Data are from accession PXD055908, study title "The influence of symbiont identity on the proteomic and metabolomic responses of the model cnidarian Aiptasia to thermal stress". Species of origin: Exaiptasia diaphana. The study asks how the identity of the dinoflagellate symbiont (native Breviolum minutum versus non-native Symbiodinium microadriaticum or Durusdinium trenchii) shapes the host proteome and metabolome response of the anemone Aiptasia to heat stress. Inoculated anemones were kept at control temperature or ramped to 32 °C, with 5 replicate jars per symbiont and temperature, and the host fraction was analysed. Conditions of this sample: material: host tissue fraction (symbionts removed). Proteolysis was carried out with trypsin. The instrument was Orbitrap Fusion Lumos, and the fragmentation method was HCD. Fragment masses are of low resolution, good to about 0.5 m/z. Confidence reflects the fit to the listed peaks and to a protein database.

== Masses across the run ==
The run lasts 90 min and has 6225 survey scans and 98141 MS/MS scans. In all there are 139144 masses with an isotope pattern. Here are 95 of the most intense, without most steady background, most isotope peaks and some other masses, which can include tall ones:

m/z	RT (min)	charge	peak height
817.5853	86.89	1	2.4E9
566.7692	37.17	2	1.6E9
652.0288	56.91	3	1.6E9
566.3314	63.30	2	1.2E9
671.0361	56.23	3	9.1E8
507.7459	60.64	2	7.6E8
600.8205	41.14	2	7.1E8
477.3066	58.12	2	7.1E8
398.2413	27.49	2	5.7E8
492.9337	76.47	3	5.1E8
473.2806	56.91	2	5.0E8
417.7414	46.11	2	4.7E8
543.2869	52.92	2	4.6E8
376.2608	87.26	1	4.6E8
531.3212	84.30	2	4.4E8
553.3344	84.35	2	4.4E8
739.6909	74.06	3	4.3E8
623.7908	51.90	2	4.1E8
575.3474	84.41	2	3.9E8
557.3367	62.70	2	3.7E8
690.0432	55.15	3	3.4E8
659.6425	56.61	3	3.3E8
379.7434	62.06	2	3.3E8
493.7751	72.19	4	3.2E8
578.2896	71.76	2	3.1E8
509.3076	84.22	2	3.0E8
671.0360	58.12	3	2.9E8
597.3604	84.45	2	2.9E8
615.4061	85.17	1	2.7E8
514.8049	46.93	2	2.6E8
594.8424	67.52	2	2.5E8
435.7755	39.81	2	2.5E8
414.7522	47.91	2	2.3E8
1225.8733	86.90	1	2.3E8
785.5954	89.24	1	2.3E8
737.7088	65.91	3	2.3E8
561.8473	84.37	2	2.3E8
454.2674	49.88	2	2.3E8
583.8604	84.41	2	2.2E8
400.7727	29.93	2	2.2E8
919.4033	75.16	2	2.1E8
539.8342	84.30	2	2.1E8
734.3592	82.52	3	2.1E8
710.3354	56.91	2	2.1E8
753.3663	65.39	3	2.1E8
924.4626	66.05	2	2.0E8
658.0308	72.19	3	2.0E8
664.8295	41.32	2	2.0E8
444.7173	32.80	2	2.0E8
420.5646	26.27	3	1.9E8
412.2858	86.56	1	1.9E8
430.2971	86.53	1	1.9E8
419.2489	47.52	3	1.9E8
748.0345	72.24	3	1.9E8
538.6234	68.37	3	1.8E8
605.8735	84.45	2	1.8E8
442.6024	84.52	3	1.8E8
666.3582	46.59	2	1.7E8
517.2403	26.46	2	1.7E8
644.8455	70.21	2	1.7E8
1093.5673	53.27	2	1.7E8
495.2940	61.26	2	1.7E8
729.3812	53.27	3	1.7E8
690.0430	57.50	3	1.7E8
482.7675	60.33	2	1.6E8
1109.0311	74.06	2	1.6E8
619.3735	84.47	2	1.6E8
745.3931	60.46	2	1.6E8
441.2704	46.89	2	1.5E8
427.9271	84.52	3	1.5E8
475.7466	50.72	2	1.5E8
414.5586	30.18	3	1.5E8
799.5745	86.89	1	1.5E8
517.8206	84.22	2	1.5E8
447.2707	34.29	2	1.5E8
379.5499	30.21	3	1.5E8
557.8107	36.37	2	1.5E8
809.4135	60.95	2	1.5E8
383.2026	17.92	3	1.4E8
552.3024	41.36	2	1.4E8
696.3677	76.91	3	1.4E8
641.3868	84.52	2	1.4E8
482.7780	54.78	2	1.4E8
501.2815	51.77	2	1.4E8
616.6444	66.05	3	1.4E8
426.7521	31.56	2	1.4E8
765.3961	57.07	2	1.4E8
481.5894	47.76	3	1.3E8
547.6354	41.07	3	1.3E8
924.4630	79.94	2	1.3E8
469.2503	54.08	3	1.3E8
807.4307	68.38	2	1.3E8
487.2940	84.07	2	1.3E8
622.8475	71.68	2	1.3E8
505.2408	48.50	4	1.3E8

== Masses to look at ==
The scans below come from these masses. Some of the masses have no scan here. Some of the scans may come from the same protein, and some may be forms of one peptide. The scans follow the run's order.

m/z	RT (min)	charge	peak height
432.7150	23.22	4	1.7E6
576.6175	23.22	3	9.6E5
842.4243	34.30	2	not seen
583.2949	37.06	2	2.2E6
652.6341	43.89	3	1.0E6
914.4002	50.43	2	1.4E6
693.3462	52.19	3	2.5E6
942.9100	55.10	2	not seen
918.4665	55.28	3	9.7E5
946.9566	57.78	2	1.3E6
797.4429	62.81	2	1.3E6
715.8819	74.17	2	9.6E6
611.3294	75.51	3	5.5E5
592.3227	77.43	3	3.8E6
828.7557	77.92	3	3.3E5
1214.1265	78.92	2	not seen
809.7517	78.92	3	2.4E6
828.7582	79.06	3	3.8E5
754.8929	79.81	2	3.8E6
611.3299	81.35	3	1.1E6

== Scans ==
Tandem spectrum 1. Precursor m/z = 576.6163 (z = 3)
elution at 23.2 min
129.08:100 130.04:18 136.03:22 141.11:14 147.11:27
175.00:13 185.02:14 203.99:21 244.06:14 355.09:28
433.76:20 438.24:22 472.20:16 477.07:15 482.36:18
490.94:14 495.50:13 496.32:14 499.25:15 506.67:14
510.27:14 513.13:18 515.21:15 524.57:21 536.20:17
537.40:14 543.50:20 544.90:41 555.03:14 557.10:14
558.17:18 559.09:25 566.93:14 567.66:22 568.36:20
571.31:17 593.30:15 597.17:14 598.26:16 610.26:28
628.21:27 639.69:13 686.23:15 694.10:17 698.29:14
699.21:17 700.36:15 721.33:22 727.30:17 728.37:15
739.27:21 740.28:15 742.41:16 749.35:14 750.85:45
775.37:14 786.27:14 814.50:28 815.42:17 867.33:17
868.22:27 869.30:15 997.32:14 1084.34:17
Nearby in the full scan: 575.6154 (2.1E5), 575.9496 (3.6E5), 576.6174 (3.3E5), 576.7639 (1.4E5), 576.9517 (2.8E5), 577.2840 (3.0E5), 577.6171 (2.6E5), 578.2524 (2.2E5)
Match: VKDSLTSEEEGDYKK (confidence 0.99)
Interpreted peaks: y1+ +K (147.11), y3+ +YK (438.24), y5+ +GD (610.26), y6+ +E (739.27), y8+ +EE (997.32), y8++ (499.25), y13++ (750.85), b13++ (727.30), y1-H2O+ (129.08), y4-NH3+ (536.20), y6-H2O+ (721.33), y10++ or y5-NH3+ (593.30), immonium Y (136.03)

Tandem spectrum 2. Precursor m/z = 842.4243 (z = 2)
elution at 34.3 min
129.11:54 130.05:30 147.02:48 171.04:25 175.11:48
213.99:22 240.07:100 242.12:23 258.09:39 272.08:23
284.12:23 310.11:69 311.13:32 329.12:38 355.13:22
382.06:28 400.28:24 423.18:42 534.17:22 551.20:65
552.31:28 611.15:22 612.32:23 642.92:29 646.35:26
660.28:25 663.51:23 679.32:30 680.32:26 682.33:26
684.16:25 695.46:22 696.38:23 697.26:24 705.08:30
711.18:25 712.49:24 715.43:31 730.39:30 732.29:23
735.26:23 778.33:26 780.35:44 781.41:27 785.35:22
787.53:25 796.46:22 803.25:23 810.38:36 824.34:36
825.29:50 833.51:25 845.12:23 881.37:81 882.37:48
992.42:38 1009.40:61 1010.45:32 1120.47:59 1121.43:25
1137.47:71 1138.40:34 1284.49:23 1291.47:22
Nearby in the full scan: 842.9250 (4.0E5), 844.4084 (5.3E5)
Match: ASVAAM[Oxidation]QQTTQQIYK (confidence 0.99)
Interpreted peaks: y1+ +K (147.02), y2+ +Y (310.11), y3+ +I (423.18), y4+ +Q (551.20), y5+ +Q (679.32), y6+ +T (780.35), y7+ +T (881.37), y8+ +Q (1009.40), y9+ +Q (1137.47), y10+ +M[Oxidation] (1284.49), y10++ (642.92), b3+ +ASV (258.09), b4+ +A (329.12), b5+ +A (400.28), b8+ +M[Oxidation]QQ (803.25), y1-H2O+ (129.11), y4-NH3+ (534.17), b3-H2O+ (240.07), b5-H2O+ (382.06), b8-H2O+ (785.35), parent-H2O++ (833.51), y4+ 13C (552.31), y6+ 13C (781.41), y7+ 13C (882.37), y8+ 13C (1010.45), y9+ 13C (1138.40)

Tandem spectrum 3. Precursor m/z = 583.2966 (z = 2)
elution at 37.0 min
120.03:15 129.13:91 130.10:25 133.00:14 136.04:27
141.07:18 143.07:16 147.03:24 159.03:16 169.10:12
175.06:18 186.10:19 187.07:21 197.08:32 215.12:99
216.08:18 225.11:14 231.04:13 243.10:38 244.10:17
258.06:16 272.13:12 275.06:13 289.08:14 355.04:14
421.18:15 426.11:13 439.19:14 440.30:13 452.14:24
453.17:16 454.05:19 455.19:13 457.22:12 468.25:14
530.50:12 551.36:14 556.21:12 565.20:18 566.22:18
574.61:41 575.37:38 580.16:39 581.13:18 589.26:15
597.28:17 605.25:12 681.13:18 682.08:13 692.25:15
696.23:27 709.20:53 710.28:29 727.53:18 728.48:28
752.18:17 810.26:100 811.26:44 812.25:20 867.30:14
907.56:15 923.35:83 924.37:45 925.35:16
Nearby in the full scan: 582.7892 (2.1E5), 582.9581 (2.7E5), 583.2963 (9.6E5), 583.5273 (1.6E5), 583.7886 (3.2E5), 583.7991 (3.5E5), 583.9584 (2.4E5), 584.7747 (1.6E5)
Match: EILTEQYNR (confidence 0.99)
Interpreted peaks: y1+ +R (175.06), y2+ +N (289.08), y3+ +Y (452.14), y4+ +Q (580.16), y5+ +E (709.20), y5++ (355.04), y6+ +T (810.26), y7+ +L (923.35), b2+ +EI (243.10), b4+ +LT (457.22), y5-NH3+ (692.25), b2-H2O+ (225.11), b4-H2O+ (439.19), b6-H2O+ (696.23), a2+ (215.12), parent-H2O++ (574.61), immonium Y (136.04), y4+ 13C (581.13), y5+ 13C (710.28), y6+ 13C (811.26), y7+ 13C (924.37)

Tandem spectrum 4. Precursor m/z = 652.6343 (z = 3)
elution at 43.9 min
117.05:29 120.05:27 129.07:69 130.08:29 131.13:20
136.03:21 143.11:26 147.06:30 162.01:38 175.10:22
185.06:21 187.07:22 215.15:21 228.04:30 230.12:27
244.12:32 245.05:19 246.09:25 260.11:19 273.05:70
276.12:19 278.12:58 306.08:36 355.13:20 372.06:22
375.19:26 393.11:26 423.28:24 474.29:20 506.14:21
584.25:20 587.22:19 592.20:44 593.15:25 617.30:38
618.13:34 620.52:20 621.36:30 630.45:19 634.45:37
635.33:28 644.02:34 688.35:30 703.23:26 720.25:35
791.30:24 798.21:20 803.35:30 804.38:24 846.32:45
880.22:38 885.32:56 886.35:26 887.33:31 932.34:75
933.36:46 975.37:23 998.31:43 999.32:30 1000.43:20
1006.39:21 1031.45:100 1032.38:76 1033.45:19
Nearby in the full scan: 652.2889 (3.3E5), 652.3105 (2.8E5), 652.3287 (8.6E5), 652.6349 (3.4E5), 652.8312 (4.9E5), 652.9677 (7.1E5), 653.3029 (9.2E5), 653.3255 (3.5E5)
Match: KILNDFDETC[Carbamidomethyl]QGC[Carbamidomethyl]VEK (confidence 0.99)
Interpreted peaks: y1+ +K (147.06), y2+ +E (276.12), y3+ +V (375.19), y5+ +GC[Carbamidomethyl] (592.20), y6+ +Q (720.25), y7+ +C[Carbamidomethyl] (880.22), b3+ +KIL (355.13), b5+ +ND (584.25), b7+ +FD (846.32), b8+ +E (975.37), b13++ (791.30), y1-H2O+ (129.07), y6-NH3+ (703.23), immonium F (120.05)

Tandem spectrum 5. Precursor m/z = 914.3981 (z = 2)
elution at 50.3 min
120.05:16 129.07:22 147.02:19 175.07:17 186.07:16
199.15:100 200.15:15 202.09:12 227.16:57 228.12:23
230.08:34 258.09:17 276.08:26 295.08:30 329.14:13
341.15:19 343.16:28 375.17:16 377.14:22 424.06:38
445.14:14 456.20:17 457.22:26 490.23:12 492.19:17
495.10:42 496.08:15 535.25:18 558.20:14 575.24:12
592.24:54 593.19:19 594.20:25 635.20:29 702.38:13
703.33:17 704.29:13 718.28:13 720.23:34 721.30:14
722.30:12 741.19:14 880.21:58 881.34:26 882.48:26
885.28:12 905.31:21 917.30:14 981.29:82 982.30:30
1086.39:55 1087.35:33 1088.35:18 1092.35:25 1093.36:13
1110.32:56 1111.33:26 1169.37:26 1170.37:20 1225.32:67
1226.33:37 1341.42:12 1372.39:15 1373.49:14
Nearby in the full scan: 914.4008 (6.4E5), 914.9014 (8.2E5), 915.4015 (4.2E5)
Against scan 4, the neutral mass is about 128.10 Da lighter. The peaks in common include scan 4's y1+, y2+, y3+, y5+, y6+ and y7+. Moved by the same mass: scan 4's b3+ to 227.16 (b2+ here), b5+ to 456.20 (b4+ here), b7+ to 718.28 (b6+ here).
Match: ILNDFDETC[Carbamidomethyl]QGC[Carbamidomethyl]VEK (confidence 0.99)
Interpreted peaks: y1+ +K (147.02), y2+ +E (276.08), y3+ +V (375.17), y4+ +C[Carbamidomethyl] (535.25), y5+ +G (592.24), y6+ +Q (720.23), y7+ +C[Carbamidomethyl] (880.21), y8+ +T (981.29), y9+ +E (1110.32), y10+ +D (1225.32), y11+ +F (1372.39), b2+ +IL (227.16), b3+ +N (341.15), b4+ +D (456.20), b6+ +FD (718.28), y1-H2O+ (129.07), y2-H2O+ (258.09), y9-H2O+ (1092.35), a2+ (199.15), a5+ (575.24), parent-H2O++ (905.31), immonium F (120.05), y5+ 13C (593.19), y6+ 13C (721.30), y7+ 13C (881.34), y8+ 13C (982.30), y9+ 13C (1111.33), y10+ 13C (1226.33), y11+ 13C (1373.49)

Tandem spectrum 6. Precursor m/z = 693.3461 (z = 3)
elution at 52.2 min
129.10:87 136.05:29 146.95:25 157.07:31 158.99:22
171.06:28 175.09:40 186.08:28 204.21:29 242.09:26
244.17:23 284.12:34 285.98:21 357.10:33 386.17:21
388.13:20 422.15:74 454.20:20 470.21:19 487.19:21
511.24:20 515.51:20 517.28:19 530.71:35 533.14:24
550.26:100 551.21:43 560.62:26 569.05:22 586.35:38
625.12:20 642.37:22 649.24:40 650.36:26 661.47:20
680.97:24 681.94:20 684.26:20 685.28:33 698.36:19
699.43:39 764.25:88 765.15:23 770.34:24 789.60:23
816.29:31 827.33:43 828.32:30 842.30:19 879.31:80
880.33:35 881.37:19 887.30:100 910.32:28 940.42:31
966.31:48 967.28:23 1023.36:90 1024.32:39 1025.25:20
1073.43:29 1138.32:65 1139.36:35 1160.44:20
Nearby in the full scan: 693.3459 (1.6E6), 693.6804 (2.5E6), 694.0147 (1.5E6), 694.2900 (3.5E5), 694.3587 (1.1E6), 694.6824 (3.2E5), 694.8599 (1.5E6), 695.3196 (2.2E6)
Match: GKVTTVIAGLDGSDDVQC[Carbamidomethyl]SR (confidence 0.99)
Interpreted peaks: y1+ +R (175.09), y3+ +C[Carbamidomethyl]S (422.15), y4+ +Q (550.26), y5+ +V (649.24), y6+ +D (764.25), y7+ +D (879.31), y8+ +S (966.31), y9+ +G (1023.36), y10+ +D (1138.32), b2+ +GK (186.08), b4+ +VT (386.17), b5+ +T (487.19), b6+ +V (586.35), b7+ +I (699.43), b8+ +A (770.34), b9+ +G (827.33), b10+ +L (940.42), y1-H2O+ (157.07), y4-NH3+ (533.14), y10-H2O++ (560.62), b5-NH3+ (470.21), b5++ or y2-H2O+ (244.17), y4+ 13C (551.21), y6+ 13C (765.15), b9+ 13C (828.32), y7+ 13C (880.33), y8+ 13C (967.28), y9+ 13C (1024.32), y10+ 13C (1139.36)

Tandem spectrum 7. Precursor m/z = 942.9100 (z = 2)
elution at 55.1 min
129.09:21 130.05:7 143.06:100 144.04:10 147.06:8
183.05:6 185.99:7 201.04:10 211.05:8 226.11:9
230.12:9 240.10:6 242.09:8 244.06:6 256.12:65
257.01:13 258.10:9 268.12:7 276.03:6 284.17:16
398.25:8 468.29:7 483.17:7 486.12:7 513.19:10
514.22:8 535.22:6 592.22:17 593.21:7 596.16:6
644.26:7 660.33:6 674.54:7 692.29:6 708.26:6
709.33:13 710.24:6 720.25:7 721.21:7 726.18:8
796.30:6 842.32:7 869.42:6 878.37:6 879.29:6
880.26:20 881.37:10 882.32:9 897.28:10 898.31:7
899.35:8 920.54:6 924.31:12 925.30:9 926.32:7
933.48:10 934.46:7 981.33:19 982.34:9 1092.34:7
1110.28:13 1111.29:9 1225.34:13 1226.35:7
Against scan 5, the neutral mass is about 57.02 Da heavier. Recurring here: that scan's y2+, y4+, y5+, y6+, y7+, y8+, y9+ and y10+. Shifted by that mass: that scan's b2+ to 284.17, b3+ to 398.25, b4+ to 513.19.
Match: [Carbamidomethyl]-ILNDFDETC[Carbamidomethyl]QGC[Carbamidomethyl]VEK (confidence 0.70)
Interpreted peaks: y1+ +K (147.06), y2+ +E (276.03), y4+ +C[Carbamidomethyl]V (535.22), y5+ +G (592.22), y6+ +Q (720.25), y7+ +C[Carbamidomethyl] (880.26), y8+ +T (981.33), y9+ +E (1110.28), y10+ +D (1225.34), b2+ +[Carbamidomethyl]-IL (284.17), b3+ +N (398.25), b4+ +D (513.19), b5+ +F (660.33), y1-H2O+ (129.09), y9-H2O+ (1092.34), a1+ (143.06), a2+ (256.12), y5+ 13C (593.21), y7+ 13C (881.37), y8+ 13C (982.34), y9+ 13C (1111.29), y10+ 13C (1226.35)

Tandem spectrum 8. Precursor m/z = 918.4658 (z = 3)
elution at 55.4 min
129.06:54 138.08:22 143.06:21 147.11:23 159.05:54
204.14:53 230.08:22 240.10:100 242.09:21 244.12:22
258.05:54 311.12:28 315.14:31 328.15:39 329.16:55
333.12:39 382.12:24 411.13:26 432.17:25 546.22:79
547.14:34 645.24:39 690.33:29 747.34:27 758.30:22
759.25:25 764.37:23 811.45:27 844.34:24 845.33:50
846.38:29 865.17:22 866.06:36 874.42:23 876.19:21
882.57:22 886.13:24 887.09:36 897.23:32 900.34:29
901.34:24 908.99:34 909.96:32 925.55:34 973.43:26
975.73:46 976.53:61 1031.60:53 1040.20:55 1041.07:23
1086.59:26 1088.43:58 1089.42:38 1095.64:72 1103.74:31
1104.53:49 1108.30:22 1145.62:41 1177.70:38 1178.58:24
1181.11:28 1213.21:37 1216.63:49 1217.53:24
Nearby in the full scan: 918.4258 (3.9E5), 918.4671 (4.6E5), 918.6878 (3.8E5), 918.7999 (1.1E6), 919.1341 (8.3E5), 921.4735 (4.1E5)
Compared with scan 2, the neutral mass is about 1069.54 Da heavier. Shared peaks include scan 2's b3+, b4+ and y1+. Shifted by that mass, divided by the ion's charge: that scan's y10++ to 1177.70 (y20++ here).
Match: ASVAAM[Oxidation]QQTTQQIYKDQSLVNVEGK (confidence 0.99)
Interpreted peaks: y1+ +K (147.11), y2+ +G (204.14), y3+ +E (333.12), y4+ +V (432.17), y5+ +N (546.22), y6+ +V (645.24), y7+ +L (758.30), y8+ +S (845.33), y9+ +Q (973.43), y10+ +D (1088.43), y11+ +K (1216.63), y12++ +Y (690.33), y13++ +I (747.34), y16++ +TQQ (925.55), y17++ +T (975.73), y18++ +Q (1040.20), y20++ +M[Oxidation]Q (1177.70), y21++ +A (1213.21), b2+ +AS (159.05), b3+ +V (258.05), b4+ +A (329.16), y1-H2O+ (129.06), b3-H2O+ (240.10), b4-H2O+ (311.12), b5-H2O+ (382.12), a3+ (230.08), y23+++ or y15-H2O++ (866.06), b20++ or y19++ (1104.53), y8+ 13C (846.38), y10+ 13C (1089.42), y11+ 13C (1217.53)

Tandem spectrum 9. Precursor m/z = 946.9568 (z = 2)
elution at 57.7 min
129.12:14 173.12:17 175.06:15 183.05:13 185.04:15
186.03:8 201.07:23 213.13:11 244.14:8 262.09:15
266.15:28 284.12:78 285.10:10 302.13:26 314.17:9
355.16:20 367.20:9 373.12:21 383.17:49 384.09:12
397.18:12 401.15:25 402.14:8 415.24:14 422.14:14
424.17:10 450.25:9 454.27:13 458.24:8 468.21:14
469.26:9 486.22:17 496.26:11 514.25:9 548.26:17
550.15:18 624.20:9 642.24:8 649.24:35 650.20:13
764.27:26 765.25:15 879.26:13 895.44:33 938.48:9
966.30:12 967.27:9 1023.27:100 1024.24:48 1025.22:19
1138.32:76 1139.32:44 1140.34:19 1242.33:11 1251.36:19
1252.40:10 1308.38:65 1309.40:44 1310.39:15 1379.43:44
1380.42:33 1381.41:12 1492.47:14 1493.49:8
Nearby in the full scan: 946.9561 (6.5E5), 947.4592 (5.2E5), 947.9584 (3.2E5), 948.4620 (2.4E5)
Against scan 6, the neutral mass is about 185.12 Da lighter. Recurring here: that scan's y3+, y4+, y5+, y6+, y7+, y8+, y9+ and y10+. Moved by the same mass: scan 6's b4+ to 201.07 (b2+ here), b5+ to 302.13 (b3+ here), b6+ to 401.15 (b4+ here), b7+ to 514.25 (b5+ here), b9+ to 642.24 (b7+ here).
Match: VTTVIAGLDGSDDVQC[Carbamidomethyl]SR (confidence 0.99)
Interpreted peaks: y1+ +R (175.06), y2+ +S (262.09), y3+ +C[Carbamidomethyl] (422.14), y4+ +Q (550.15), y5+ +V (649.24), y6+ +D (764.27), y7+ +D (879.26), y8+ +S (966.30), y9+ +G (1023.27), y10+ +D (1138.32), y11+ +L (1251.36), y12+ +G (1308.38), y13+ +A (1379.43), y14+ +I (1492.47), b2+ +VT (201.07), b3+ +T (302.13), b4+ +V (401.15), b5+ +I (514.25), b7+ +AG (642.24), y2-H2O+ (244.14), b2-H2O+ (183.05), b3-H2O+ (284.12), b4-H2O+ (383.17), b5-H2O+ (496.26), b7-H2O+ (624.20), a2+ (173.12), a4+ (373.12), a5+ (486.22), b4-H2O+ 13C (384.09), b4+ 13C (402.14), y5+ 13C (650.20), y6+ 13C (765.25), y8+ 13C (967.27), y9+ 13C (1024.24), y10+ 13C (1139.32), y11+ 13C (1252.40), y12+ 13C (1309.40), y13+ 13C (1380.42), y14+ 13C (1493.49)

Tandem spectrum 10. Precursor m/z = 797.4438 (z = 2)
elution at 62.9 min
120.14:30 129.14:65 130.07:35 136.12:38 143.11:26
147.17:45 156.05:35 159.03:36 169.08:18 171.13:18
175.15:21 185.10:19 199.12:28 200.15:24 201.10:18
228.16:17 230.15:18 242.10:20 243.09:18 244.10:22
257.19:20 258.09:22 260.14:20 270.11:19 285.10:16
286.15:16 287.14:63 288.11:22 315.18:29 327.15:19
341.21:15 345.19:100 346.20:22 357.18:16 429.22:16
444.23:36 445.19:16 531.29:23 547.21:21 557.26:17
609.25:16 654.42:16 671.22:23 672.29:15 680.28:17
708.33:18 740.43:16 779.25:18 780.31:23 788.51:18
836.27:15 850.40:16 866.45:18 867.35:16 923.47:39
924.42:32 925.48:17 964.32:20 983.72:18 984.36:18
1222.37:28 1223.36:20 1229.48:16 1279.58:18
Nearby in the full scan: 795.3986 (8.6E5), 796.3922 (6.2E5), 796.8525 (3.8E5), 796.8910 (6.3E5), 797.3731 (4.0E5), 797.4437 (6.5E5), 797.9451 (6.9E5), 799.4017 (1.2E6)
Match: [Carbamidomethyl]-AWNNQGPVIIVPTK (confidence 0.75)
Interpreted peaks: y1+ +K (147.17), y3+ +PT (345.19), y4+ +V (444.23), y5+ +I (557.26), y8+ +PVI (866.45), y9+ +G (923.47), y12+ +NNQ (1279.58), b1+ +[Carbamidomethyl]-A (129.14), b2+ +W (315.18), b3+ +N (429.22), b5+ +NQ (671.22), y2-H2O+ (230.15), y3-H2O+ (327.15), a2+ (287.14), parent-H2O++ (788.51), immonium W (159.03)

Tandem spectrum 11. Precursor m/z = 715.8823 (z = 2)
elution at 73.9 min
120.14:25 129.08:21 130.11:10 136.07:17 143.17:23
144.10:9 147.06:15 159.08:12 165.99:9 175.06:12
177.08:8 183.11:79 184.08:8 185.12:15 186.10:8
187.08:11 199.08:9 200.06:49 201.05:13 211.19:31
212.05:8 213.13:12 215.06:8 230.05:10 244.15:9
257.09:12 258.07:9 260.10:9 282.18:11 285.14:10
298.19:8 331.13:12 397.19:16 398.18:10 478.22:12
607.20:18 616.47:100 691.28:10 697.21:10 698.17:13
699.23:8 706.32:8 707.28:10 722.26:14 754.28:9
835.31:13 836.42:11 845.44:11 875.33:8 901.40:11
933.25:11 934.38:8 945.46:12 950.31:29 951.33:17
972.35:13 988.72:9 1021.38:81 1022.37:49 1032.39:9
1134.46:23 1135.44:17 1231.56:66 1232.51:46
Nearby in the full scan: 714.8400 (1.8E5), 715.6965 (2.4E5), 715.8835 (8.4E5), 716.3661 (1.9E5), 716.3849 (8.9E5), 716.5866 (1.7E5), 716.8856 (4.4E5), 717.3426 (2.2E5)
Match: AQPLADIDEFALK (confidence 0.99)
Interpreted peaks: y1+ +K (147.06), y2+ +L (260.10), y3+ +A (331.13), y4+ +F (478.22), y5+ +E (607.20), y6+ +D (722.26), y7+ +I (835.31), y8+ +D (950.31), y9+ +A (1021.38), y10+ +L (1134.46), y11+ +P (1231.56), y11++ (616.47), b2+ +AQ (200.06), b7-H2O+ (691.28), y8+ 13C (951.33), y9+ 13C (1022.37), y10+ 13C (1135.44), y11+ 13C (1232.51)

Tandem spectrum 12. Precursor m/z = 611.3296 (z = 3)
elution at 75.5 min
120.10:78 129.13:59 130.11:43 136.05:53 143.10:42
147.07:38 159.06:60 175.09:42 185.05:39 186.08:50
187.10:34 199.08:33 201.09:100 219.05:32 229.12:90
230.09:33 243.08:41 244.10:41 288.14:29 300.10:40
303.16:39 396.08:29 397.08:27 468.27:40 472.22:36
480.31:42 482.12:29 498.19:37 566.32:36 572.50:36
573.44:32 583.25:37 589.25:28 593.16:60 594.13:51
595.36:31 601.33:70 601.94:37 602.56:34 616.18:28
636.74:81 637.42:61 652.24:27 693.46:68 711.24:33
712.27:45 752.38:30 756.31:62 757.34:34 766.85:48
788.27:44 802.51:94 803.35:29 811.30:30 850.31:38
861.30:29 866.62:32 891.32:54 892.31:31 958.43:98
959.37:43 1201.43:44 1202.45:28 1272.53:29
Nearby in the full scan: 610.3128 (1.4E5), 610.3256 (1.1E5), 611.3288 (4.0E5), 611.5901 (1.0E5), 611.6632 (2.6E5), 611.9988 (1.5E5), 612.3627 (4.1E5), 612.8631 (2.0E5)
Match: VEAFIAGWGLD[Carbamidomethyl]EALKR (confidence 0.65) or VEAFIAGWGLDE[Carbamidomethyl]ALKR (confidence 0.10)
The site of the modification is ambiguous.
Interpreted peaks (top candidate): y1+ +R (175.09), y2+ +K (303.16), y5+ +EAL (616.18), y6+ +D[Carbamidomethyl] (788.27), y8+ +GL (958.43), y10+ +GW (1201.43), y10++ (601.33), y11+ +A (1272.53), y11++ (636.74), y12++ +I (693.46), y13++ +F (766.85), y14++ +A (802.51), b2+ +VE (229.12), b3+ +A (300.10), a2+ (201.09), immonium F (120.10), immonium W (159.06), y8+ 13C (959.37), y10+ 13C (1202.45)

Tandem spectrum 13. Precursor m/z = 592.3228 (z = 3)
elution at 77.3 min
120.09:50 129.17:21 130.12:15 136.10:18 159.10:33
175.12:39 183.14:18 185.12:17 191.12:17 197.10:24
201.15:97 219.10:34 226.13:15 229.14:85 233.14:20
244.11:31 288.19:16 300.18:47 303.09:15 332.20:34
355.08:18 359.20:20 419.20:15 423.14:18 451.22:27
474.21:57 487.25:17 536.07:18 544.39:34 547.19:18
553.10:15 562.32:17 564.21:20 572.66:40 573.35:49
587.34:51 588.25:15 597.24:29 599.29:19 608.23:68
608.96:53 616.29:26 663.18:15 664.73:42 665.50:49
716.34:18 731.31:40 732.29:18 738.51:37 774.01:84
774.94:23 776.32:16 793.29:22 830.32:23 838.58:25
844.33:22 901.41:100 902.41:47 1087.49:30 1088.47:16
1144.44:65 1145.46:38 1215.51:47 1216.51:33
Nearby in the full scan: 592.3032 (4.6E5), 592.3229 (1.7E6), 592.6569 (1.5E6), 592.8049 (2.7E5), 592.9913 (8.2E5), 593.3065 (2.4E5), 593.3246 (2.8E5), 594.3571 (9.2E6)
Match: VEAFIAGWGLDEALKR (confidence 0.99)
Interpreted peaks: y1+ +R (175.12), y2+ +K (303.09), y4+ +AL (487.25), y4++ (244.11), y5+ +E (616.29), y6+ +D (731.31), y7+ +L (844.33), y8+ +G (901.41), y8++ (451.22), y9+ +W (1087.49), y9++ (544.39), y10+ +G (1144.44), y10++ (572.66), y11+ +A (1215.51), y11++ (608.23), y12++ +I (664.73), y13++ +F (738.51), y14++ +A (774.01), y15++ +E (838.58), b2+ +VE (229.14), b3+ +A (300.18), a2+ (201.15), a4+ (419.20), y5-NH3+ or y11-H2O++ (599.29), immonium F (120.09), immonium W (159.10), y6+ 13C (732.29), y8+ 13C (902.41), y9+ 13C (1088.47), y10+ 13C (1145.46), y11+ 13C (1216.51)

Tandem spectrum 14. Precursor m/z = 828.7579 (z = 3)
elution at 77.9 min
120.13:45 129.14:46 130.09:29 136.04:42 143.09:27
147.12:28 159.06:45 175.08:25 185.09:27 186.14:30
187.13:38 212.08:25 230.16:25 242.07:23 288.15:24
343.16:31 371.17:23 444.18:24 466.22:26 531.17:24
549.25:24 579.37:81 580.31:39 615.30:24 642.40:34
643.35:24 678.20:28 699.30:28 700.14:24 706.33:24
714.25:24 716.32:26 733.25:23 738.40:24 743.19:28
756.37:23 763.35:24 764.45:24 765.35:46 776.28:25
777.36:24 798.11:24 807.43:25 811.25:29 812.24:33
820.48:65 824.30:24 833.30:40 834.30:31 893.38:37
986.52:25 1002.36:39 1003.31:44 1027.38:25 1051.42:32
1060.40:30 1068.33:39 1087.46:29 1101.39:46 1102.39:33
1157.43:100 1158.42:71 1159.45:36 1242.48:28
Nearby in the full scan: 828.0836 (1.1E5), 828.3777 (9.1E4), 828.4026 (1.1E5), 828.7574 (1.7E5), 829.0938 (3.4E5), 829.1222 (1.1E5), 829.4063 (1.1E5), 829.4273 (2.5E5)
Match: AIE[Carbamidomethyl]QGPYDAVILPGGLGGANNLC[Carbamidomethyl]K (confidence 0.60) or [Carbamidomethyl]-AIEQGPYDAVILPGGLGGANNLC[Carbamidomethyl]K (confidence 0.20)
The site of the modification is ambiguous.
Interpreted peaks (top candidate): y1+ +K (147.12), y7+ (776.28), y8+ +G (833.30), y10+ +GL (1003.31), y11+ +G (1060.40), y12+ +P (1157.43), y12++ (579.37), b2+ +AI (185.09), b3+ +E[Carbamidomethyl] (371.17), b3++ (186.14), b8++ (466.22), b9+ +A (1002.36), b10+ +V (1101.39), a3+ (343.16), immonium Y (136.04), b10+ 13C (1102.39), y12+ 13C (1158.42)

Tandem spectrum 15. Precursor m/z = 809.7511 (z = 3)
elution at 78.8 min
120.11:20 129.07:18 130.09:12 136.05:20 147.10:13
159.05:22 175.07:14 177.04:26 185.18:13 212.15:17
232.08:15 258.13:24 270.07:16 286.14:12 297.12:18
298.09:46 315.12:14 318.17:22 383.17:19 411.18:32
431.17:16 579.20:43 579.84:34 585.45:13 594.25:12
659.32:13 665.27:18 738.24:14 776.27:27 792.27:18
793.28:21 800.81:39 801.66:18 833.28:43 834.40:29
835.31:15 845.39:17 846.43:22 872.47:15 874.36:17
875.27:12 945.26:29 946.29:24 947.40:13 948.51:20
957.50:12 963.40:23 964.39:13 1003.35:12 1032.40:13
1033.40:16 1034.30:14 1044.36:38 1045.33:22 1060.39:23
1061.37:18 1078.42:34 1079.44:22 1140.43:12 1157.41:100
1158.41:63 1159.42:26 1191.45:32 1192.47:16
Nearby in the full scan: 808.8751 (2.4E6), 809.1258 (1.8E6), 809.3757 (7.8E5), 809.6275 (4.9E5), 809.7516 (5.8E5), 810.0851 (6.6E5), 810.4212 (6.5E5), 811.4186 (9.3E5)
Match: AIEQGPYDAVILPGGLGGANNLC[Carbamidomethyl]K (confidence 0.99)
Interpreted peaks: y1+ +K (147.10), y7+ (776.27), y8+ +G (833.28), y10+ +GL (1003.35), y11+ +G (1060.39), y12++ +P (579.20), b8+ (874.36), b9+ +A (945.26), b10+ +V (1044.36), a3+ (286.14), b11-NH3+ or y12-NH3+ (1140.43), y12+ or b11+ (1157.41), immonium Y (136.05), y8+ 13C (834.40), b8+ 13C (875.27), b10+ 13C (1045.33), y11+ 13C (1061.37)

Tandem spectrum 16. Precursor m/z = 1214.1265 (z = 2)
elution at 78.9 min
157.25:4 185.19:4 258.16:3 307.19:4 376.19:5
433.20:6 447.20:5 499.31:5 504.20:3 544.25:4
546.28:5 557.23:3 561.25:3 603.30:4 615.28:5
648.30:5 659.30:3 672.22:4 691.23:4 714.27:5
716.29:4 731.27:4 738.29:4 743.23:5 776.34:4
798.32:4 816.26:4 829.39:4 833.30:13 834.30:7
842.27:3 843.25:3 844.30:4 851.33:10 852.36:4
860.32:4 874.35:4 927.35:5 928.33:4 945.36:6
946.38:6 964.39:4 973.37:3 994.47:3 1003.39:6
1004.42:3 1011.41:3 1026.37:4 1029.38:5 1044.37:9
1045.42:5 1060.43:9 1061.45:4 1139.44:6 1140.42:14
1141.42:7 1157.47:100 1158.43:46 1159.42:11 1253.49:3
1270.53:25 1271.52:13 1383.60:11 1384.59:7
The same neutral mass as scan 15, at another charge and at about the same time. Shared peaks include that scan's b8+, b9+, b10+, y7+, y8+, y10+ and y11+.
Match: AIEQGPYDAVILPGGLGGANNLC[Carbamidomethyl]K (confidence 0.99)
Interpreted peaks: y2+ +C[Carbamidomethyl]K (307.19), y5+ +NNL (648.30), y7+ +GA (776.34), y8+ +G (833.30), y9+ +L (946.38), y10+ +G (1003.39), y11+ +G (1060.43), y14+ +ILP (1383.60), b8+ (874.35), b9+ +A (945.36), b10+ +V (1044.37), y8-NH3+ (816.26), b9-H2O+ (927.35), b10-H2O+ (1026.37), a7+ (731.27), b11-NH3+ or y12-NH3+ (1140.42), y12+ or b11+ (1157.47), y13+ or b12+ (1270.53), y8+ 13C (834.30), y10+ 13C (1004.42), b10+ 13C (1045.42), y11+ 13C (1061.45), y14+ 13C (1384.59)

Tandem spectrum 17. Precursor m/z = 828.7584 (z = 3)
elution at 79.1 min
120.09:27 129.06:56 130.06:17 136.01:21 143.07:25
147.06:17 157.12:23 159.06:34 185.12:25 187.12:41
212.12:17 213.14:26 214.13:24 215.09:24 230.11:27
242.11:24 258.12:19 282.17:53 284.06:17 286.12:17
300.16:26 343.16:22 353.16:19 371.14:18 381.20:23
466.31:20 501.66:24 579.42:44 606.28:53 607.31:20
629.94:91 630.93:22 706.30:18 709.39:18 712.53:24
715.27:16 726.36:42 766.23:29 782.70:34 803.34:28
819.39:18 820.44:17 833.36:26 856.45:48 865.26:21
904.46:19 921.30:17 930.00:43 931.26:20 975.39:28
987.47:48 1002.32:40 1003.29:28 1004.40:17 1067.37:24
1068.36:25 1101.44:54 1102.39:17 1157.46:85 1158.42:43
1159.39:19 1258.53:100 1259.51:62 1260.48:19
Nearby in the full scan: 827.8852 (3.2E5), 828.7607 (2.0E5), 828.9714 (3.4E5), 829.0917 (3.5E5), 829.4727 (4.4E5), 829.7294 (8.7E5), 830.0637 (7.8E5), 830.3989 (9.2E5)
Match: AIE[Carbamidomethyl]QGPYDAVILPGGLGGANNLC[Carbamidomethyl]K (confidence 0.25) or [Carbamidomethyl]-AIEQGPYDAVILPGGLGGANNLC[Carbamidomethyl]K (confidence 0.10)
The site of the modification is ambiguous.
Interpreted peaks (top candidate): y1+ +K (147.06), y8+ (833.36), y12+ (1157.46), y12++ (579.42), b2+ +AI (185.12), b3+ +E[Carbamidomethyl] (371.14), b8+ (931.26), b9+ +A (1002.32), b10+ +V (1101.44), y1-H2O+ (129.06), b3-H2O+ (353.16), a2+ (157.12), a3+ (343.16), immonium Y (136.01), b10+ 13C (1102.39), y12+ 13C (1158.42)

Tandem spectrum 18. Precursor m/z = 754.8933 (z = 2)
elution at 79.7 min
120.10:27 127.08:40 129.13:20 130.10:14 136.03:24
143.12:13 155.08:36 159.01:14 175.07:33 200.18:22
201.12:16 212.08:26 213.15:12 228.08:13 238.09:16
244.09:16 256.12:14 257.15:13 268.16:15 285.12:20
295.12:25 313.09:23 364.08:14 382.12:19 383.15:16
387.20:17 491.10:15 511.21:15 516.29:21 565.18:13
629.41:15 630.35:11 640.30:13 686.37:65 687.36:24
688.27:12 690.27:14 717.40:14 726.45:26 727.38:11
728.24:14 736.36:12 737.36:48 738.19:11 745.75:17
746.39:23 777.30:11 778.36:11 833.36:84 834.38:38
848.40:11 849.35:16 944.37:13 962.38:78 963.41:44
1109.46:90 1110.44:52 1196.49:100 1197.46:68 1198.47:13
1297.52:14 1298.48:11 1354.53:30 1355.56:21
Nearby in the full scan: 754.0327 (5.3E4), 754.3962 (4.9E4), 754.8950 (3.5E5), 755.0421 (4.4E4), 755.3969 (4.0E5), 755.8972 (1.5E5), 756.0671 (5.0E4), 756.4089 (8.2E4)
Match: GPGTSFEFGIELVR (confidence 0.99)
Interpreted peaks: y1+ +R (175.07), y3+ +LV (387.20), y4+ +E (516.29), y5+ +I (629.41), y6+ +G (686.37), y7+ +F (833.36), y8+ +E (962.38), y9+ +F (1109.46), y10+ +S (1196.49), y11+ +T (1297.52), y12+ +G (1354.53), y13++ +P (726.45), b2+ +GP (155.08), b3+ +G (212.08), b4+ +T (313.09), y2-H2O+ (256.12), b4-H2O+ (295.12), b5-H2O+ (382.12), a2+ (127.08), a4+ (285.12), parent-H2O++ (745.75), immonium F (120.10), y6+ 13C (687.36), y7+ 13C (834.38), y8+ 13C (963.41), y9+ 13C (1110.44), y10+ 13C (1197.46), y11+ 13C (1298.48), y12+ 13C (1355.56)

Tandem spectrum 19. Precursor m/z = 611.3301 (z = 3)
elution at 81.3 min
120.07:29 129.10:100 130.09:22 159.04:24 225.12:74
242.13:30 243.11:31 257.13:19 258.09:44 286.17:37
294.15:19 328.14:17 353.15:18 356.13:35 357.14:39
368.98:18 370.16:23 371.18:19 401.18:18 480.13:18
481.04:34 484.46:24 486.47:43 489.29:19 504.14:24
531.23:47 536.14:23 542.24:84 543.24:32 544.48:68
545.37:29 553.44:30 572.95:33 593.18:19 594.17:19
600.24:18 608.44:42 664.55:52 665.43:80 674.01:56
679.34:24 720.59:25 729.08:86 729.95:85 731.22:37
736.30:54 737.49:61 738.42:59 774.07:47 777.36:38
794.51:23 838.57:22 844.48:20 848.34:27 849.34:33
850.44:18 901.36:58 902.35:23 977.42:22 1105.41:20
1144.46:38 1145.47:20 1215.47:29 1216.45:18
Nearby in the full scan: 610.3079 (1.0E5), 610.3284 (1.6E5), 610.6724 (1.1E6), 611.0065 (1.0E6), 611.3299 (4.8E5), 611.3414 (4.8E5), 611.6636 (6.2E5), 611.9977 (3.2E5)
Match: VE[Carbamidomethyl]AFIAGWGLDEALKR (confidence 0.35) or [Carbamidomethyl]-VEAFIAGWGLDEALKR (confidence 0.35)
The site of the modification is ambiguous.
Interpreted peaks (top candidate): y6+ (731.22), y7+ +L (844.48), y8+ +G (901.36), y9++ +W (544.48), y10+ +G (1144.46), y10++ (572.95), y11+ +A (1215.47), y11++ (608.44), y14++ +AFI (774.07), b2+ +VE[Carbamidomethyl] (286.17), b3+ +A (357.14), b4+ +F (504.14), b10-H2O++ (542.24), a2+ (258.09), y12++ or b12-H2O++ (664.55), immonium F (120.07), immonium W (159.04), y8+ 13C (902.35), y10+ 13C (1145.47)

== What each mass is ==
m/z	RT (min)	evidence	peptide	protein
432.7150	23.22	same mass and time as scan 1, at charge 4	VKDSLTSEEEGDYKK	Mesencephalic astrocyte-derived neurotrophic factor homolog (A0A913X2Y7)
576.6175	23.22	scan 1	VKDSLTSEEEGDYKK	Mesencephalic astrocyte-derived neurotrophic factor homolog (A0A913X2Y7)
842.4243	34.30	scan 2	ASVAAM[Oxidation]QQTTQQIYK	phosphoenolpyruvate mutase (A0A913Y5X4)
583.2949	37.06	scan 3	EILTEQYNR	DJ-1/PfpI domain-containing protein (A0A913WWW5)
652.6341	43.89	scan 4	KILNDFDETC[Carbamidomethyl]QGC[Carbamidomethyl]VEK	Mesencephalic astrocyte-derived neurotrophic factor homolog (A0A913X2Y7)
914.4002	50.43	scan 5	ILNDFDETC[Carbamidomethyl]QGC[Carbamidomethyl]VEK	Mesencephalic astrocyte-derived neurotrophic factor homolog (A0A913X2Y7)
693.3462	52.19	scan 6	GKVTTVIAGLDGSDDVQC[Carbamidomethyl]SR	DJ-1/PfpI domain-containing protein (A0A913WWW5)
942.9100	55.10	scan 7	[Carbamidomethyl]-ILNDFDETC[Carbamidomethyl]QGC[Carbamidomethyl]VEK (uncertain)	Mesencephalic astrocyte-derived neurotrophic factor homolog (A0A913X2Y7), if the peptide is right
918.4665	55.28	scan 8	ASVAAM[Oxidation]QQTTQQIYKDQSLVNVEGK	phosphoenolpyruvate mutase (A0A913Y5X4)
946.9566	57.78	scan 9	VTTVIAGLDGSDDVQC[Carbamidomethyl]SR	DJ-1/PfpI domain-containing protein (A0A913WWW5)
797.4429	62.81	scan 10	[Carbamidomethyl]-AWNNQGPVIIVPTK (uncertain)	phosphoenolpyruvate mutase (A0A913Y5X4), if the peptide is right
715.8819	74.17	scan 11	AQPLADIDEFALK	phosphoenolpyruvate mutase (A0A913Y5X4)
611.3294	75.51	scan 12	VEAFIAGWGLD[Carbamidomethyl]EALKR (uncertain)	phosphoenolpyruvate mutase (A0A913Y5X4), if the peptide is right
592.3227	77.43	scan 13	VEAFIAGWGLDEALKR	phosphoenolpyruvate mutase (A0A913Y5X4)
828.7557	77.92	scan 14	AIE[Carbamidomethyl]QGPYDAVILPGGLGGANNLC[Carbamidomethyl]K (uncertain)	DJ-1/PfpI domain-containing protein (A0A913WWW5), if the peptide is right
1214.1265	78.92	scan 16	AIEQGPYDAVILPGGLGGANNLC[Carbamidomethyl]K	DJ-1/PfpI domain-containing protein (A0A913WWW5)
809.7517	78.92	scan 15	AIEQGPYDAVILPGGLGGANNLC[Carbamidomethyl]K	DJ-1/PfpI domain-containing protein (A0A913WWW5)
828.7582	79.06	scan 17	AIE[Carbamidomethyl]QGPYDAVILPGGLGGANNLC[Carbamidomethyl]K (only a guess)	DJ-1/PfpI domain-containing protein (A0A913WWW5), if the peptide is right
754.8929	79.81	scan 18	GPGTSFEFGIELVR	DJ-1/PfpI domain-containing protein (A0A913WWW5)
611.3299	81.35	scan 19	VE[Carbamidomethyl]AFIAGWGLDEALKR (only a guess)	phosphoenolpyruvate mutase (A0A913Y5X4), if the peptide is right

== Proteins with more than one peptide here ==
- Scans 1, 4 and 5: 3 peptides of Mesencephalic astrocyte-derived neurotrophic factor homolog (A0A913X2Y7). These scans cover residues 39-53 and 140-155 of its 172 residues. Scan 7 may belong here too.
- Scans 2, 8, 11 and 13: 4 peptides of phosphoenolpyruvate mutase (A0A913Y5X4). These scans cover residues 154-166, 185-200 and 269-293 of its 320 residues. Scans 10, 12 and 19 may belong here too.
- Scans 3, 6, 9, 15, 16 and 18: 5 peptides of DJ-1/PfpI domain-containing protein (A0A913WWW5). These scans cover residues 31-50, 63-86, 92-100 and 156-169 of its 188 residues. Scans 14 and 17 may belong here too.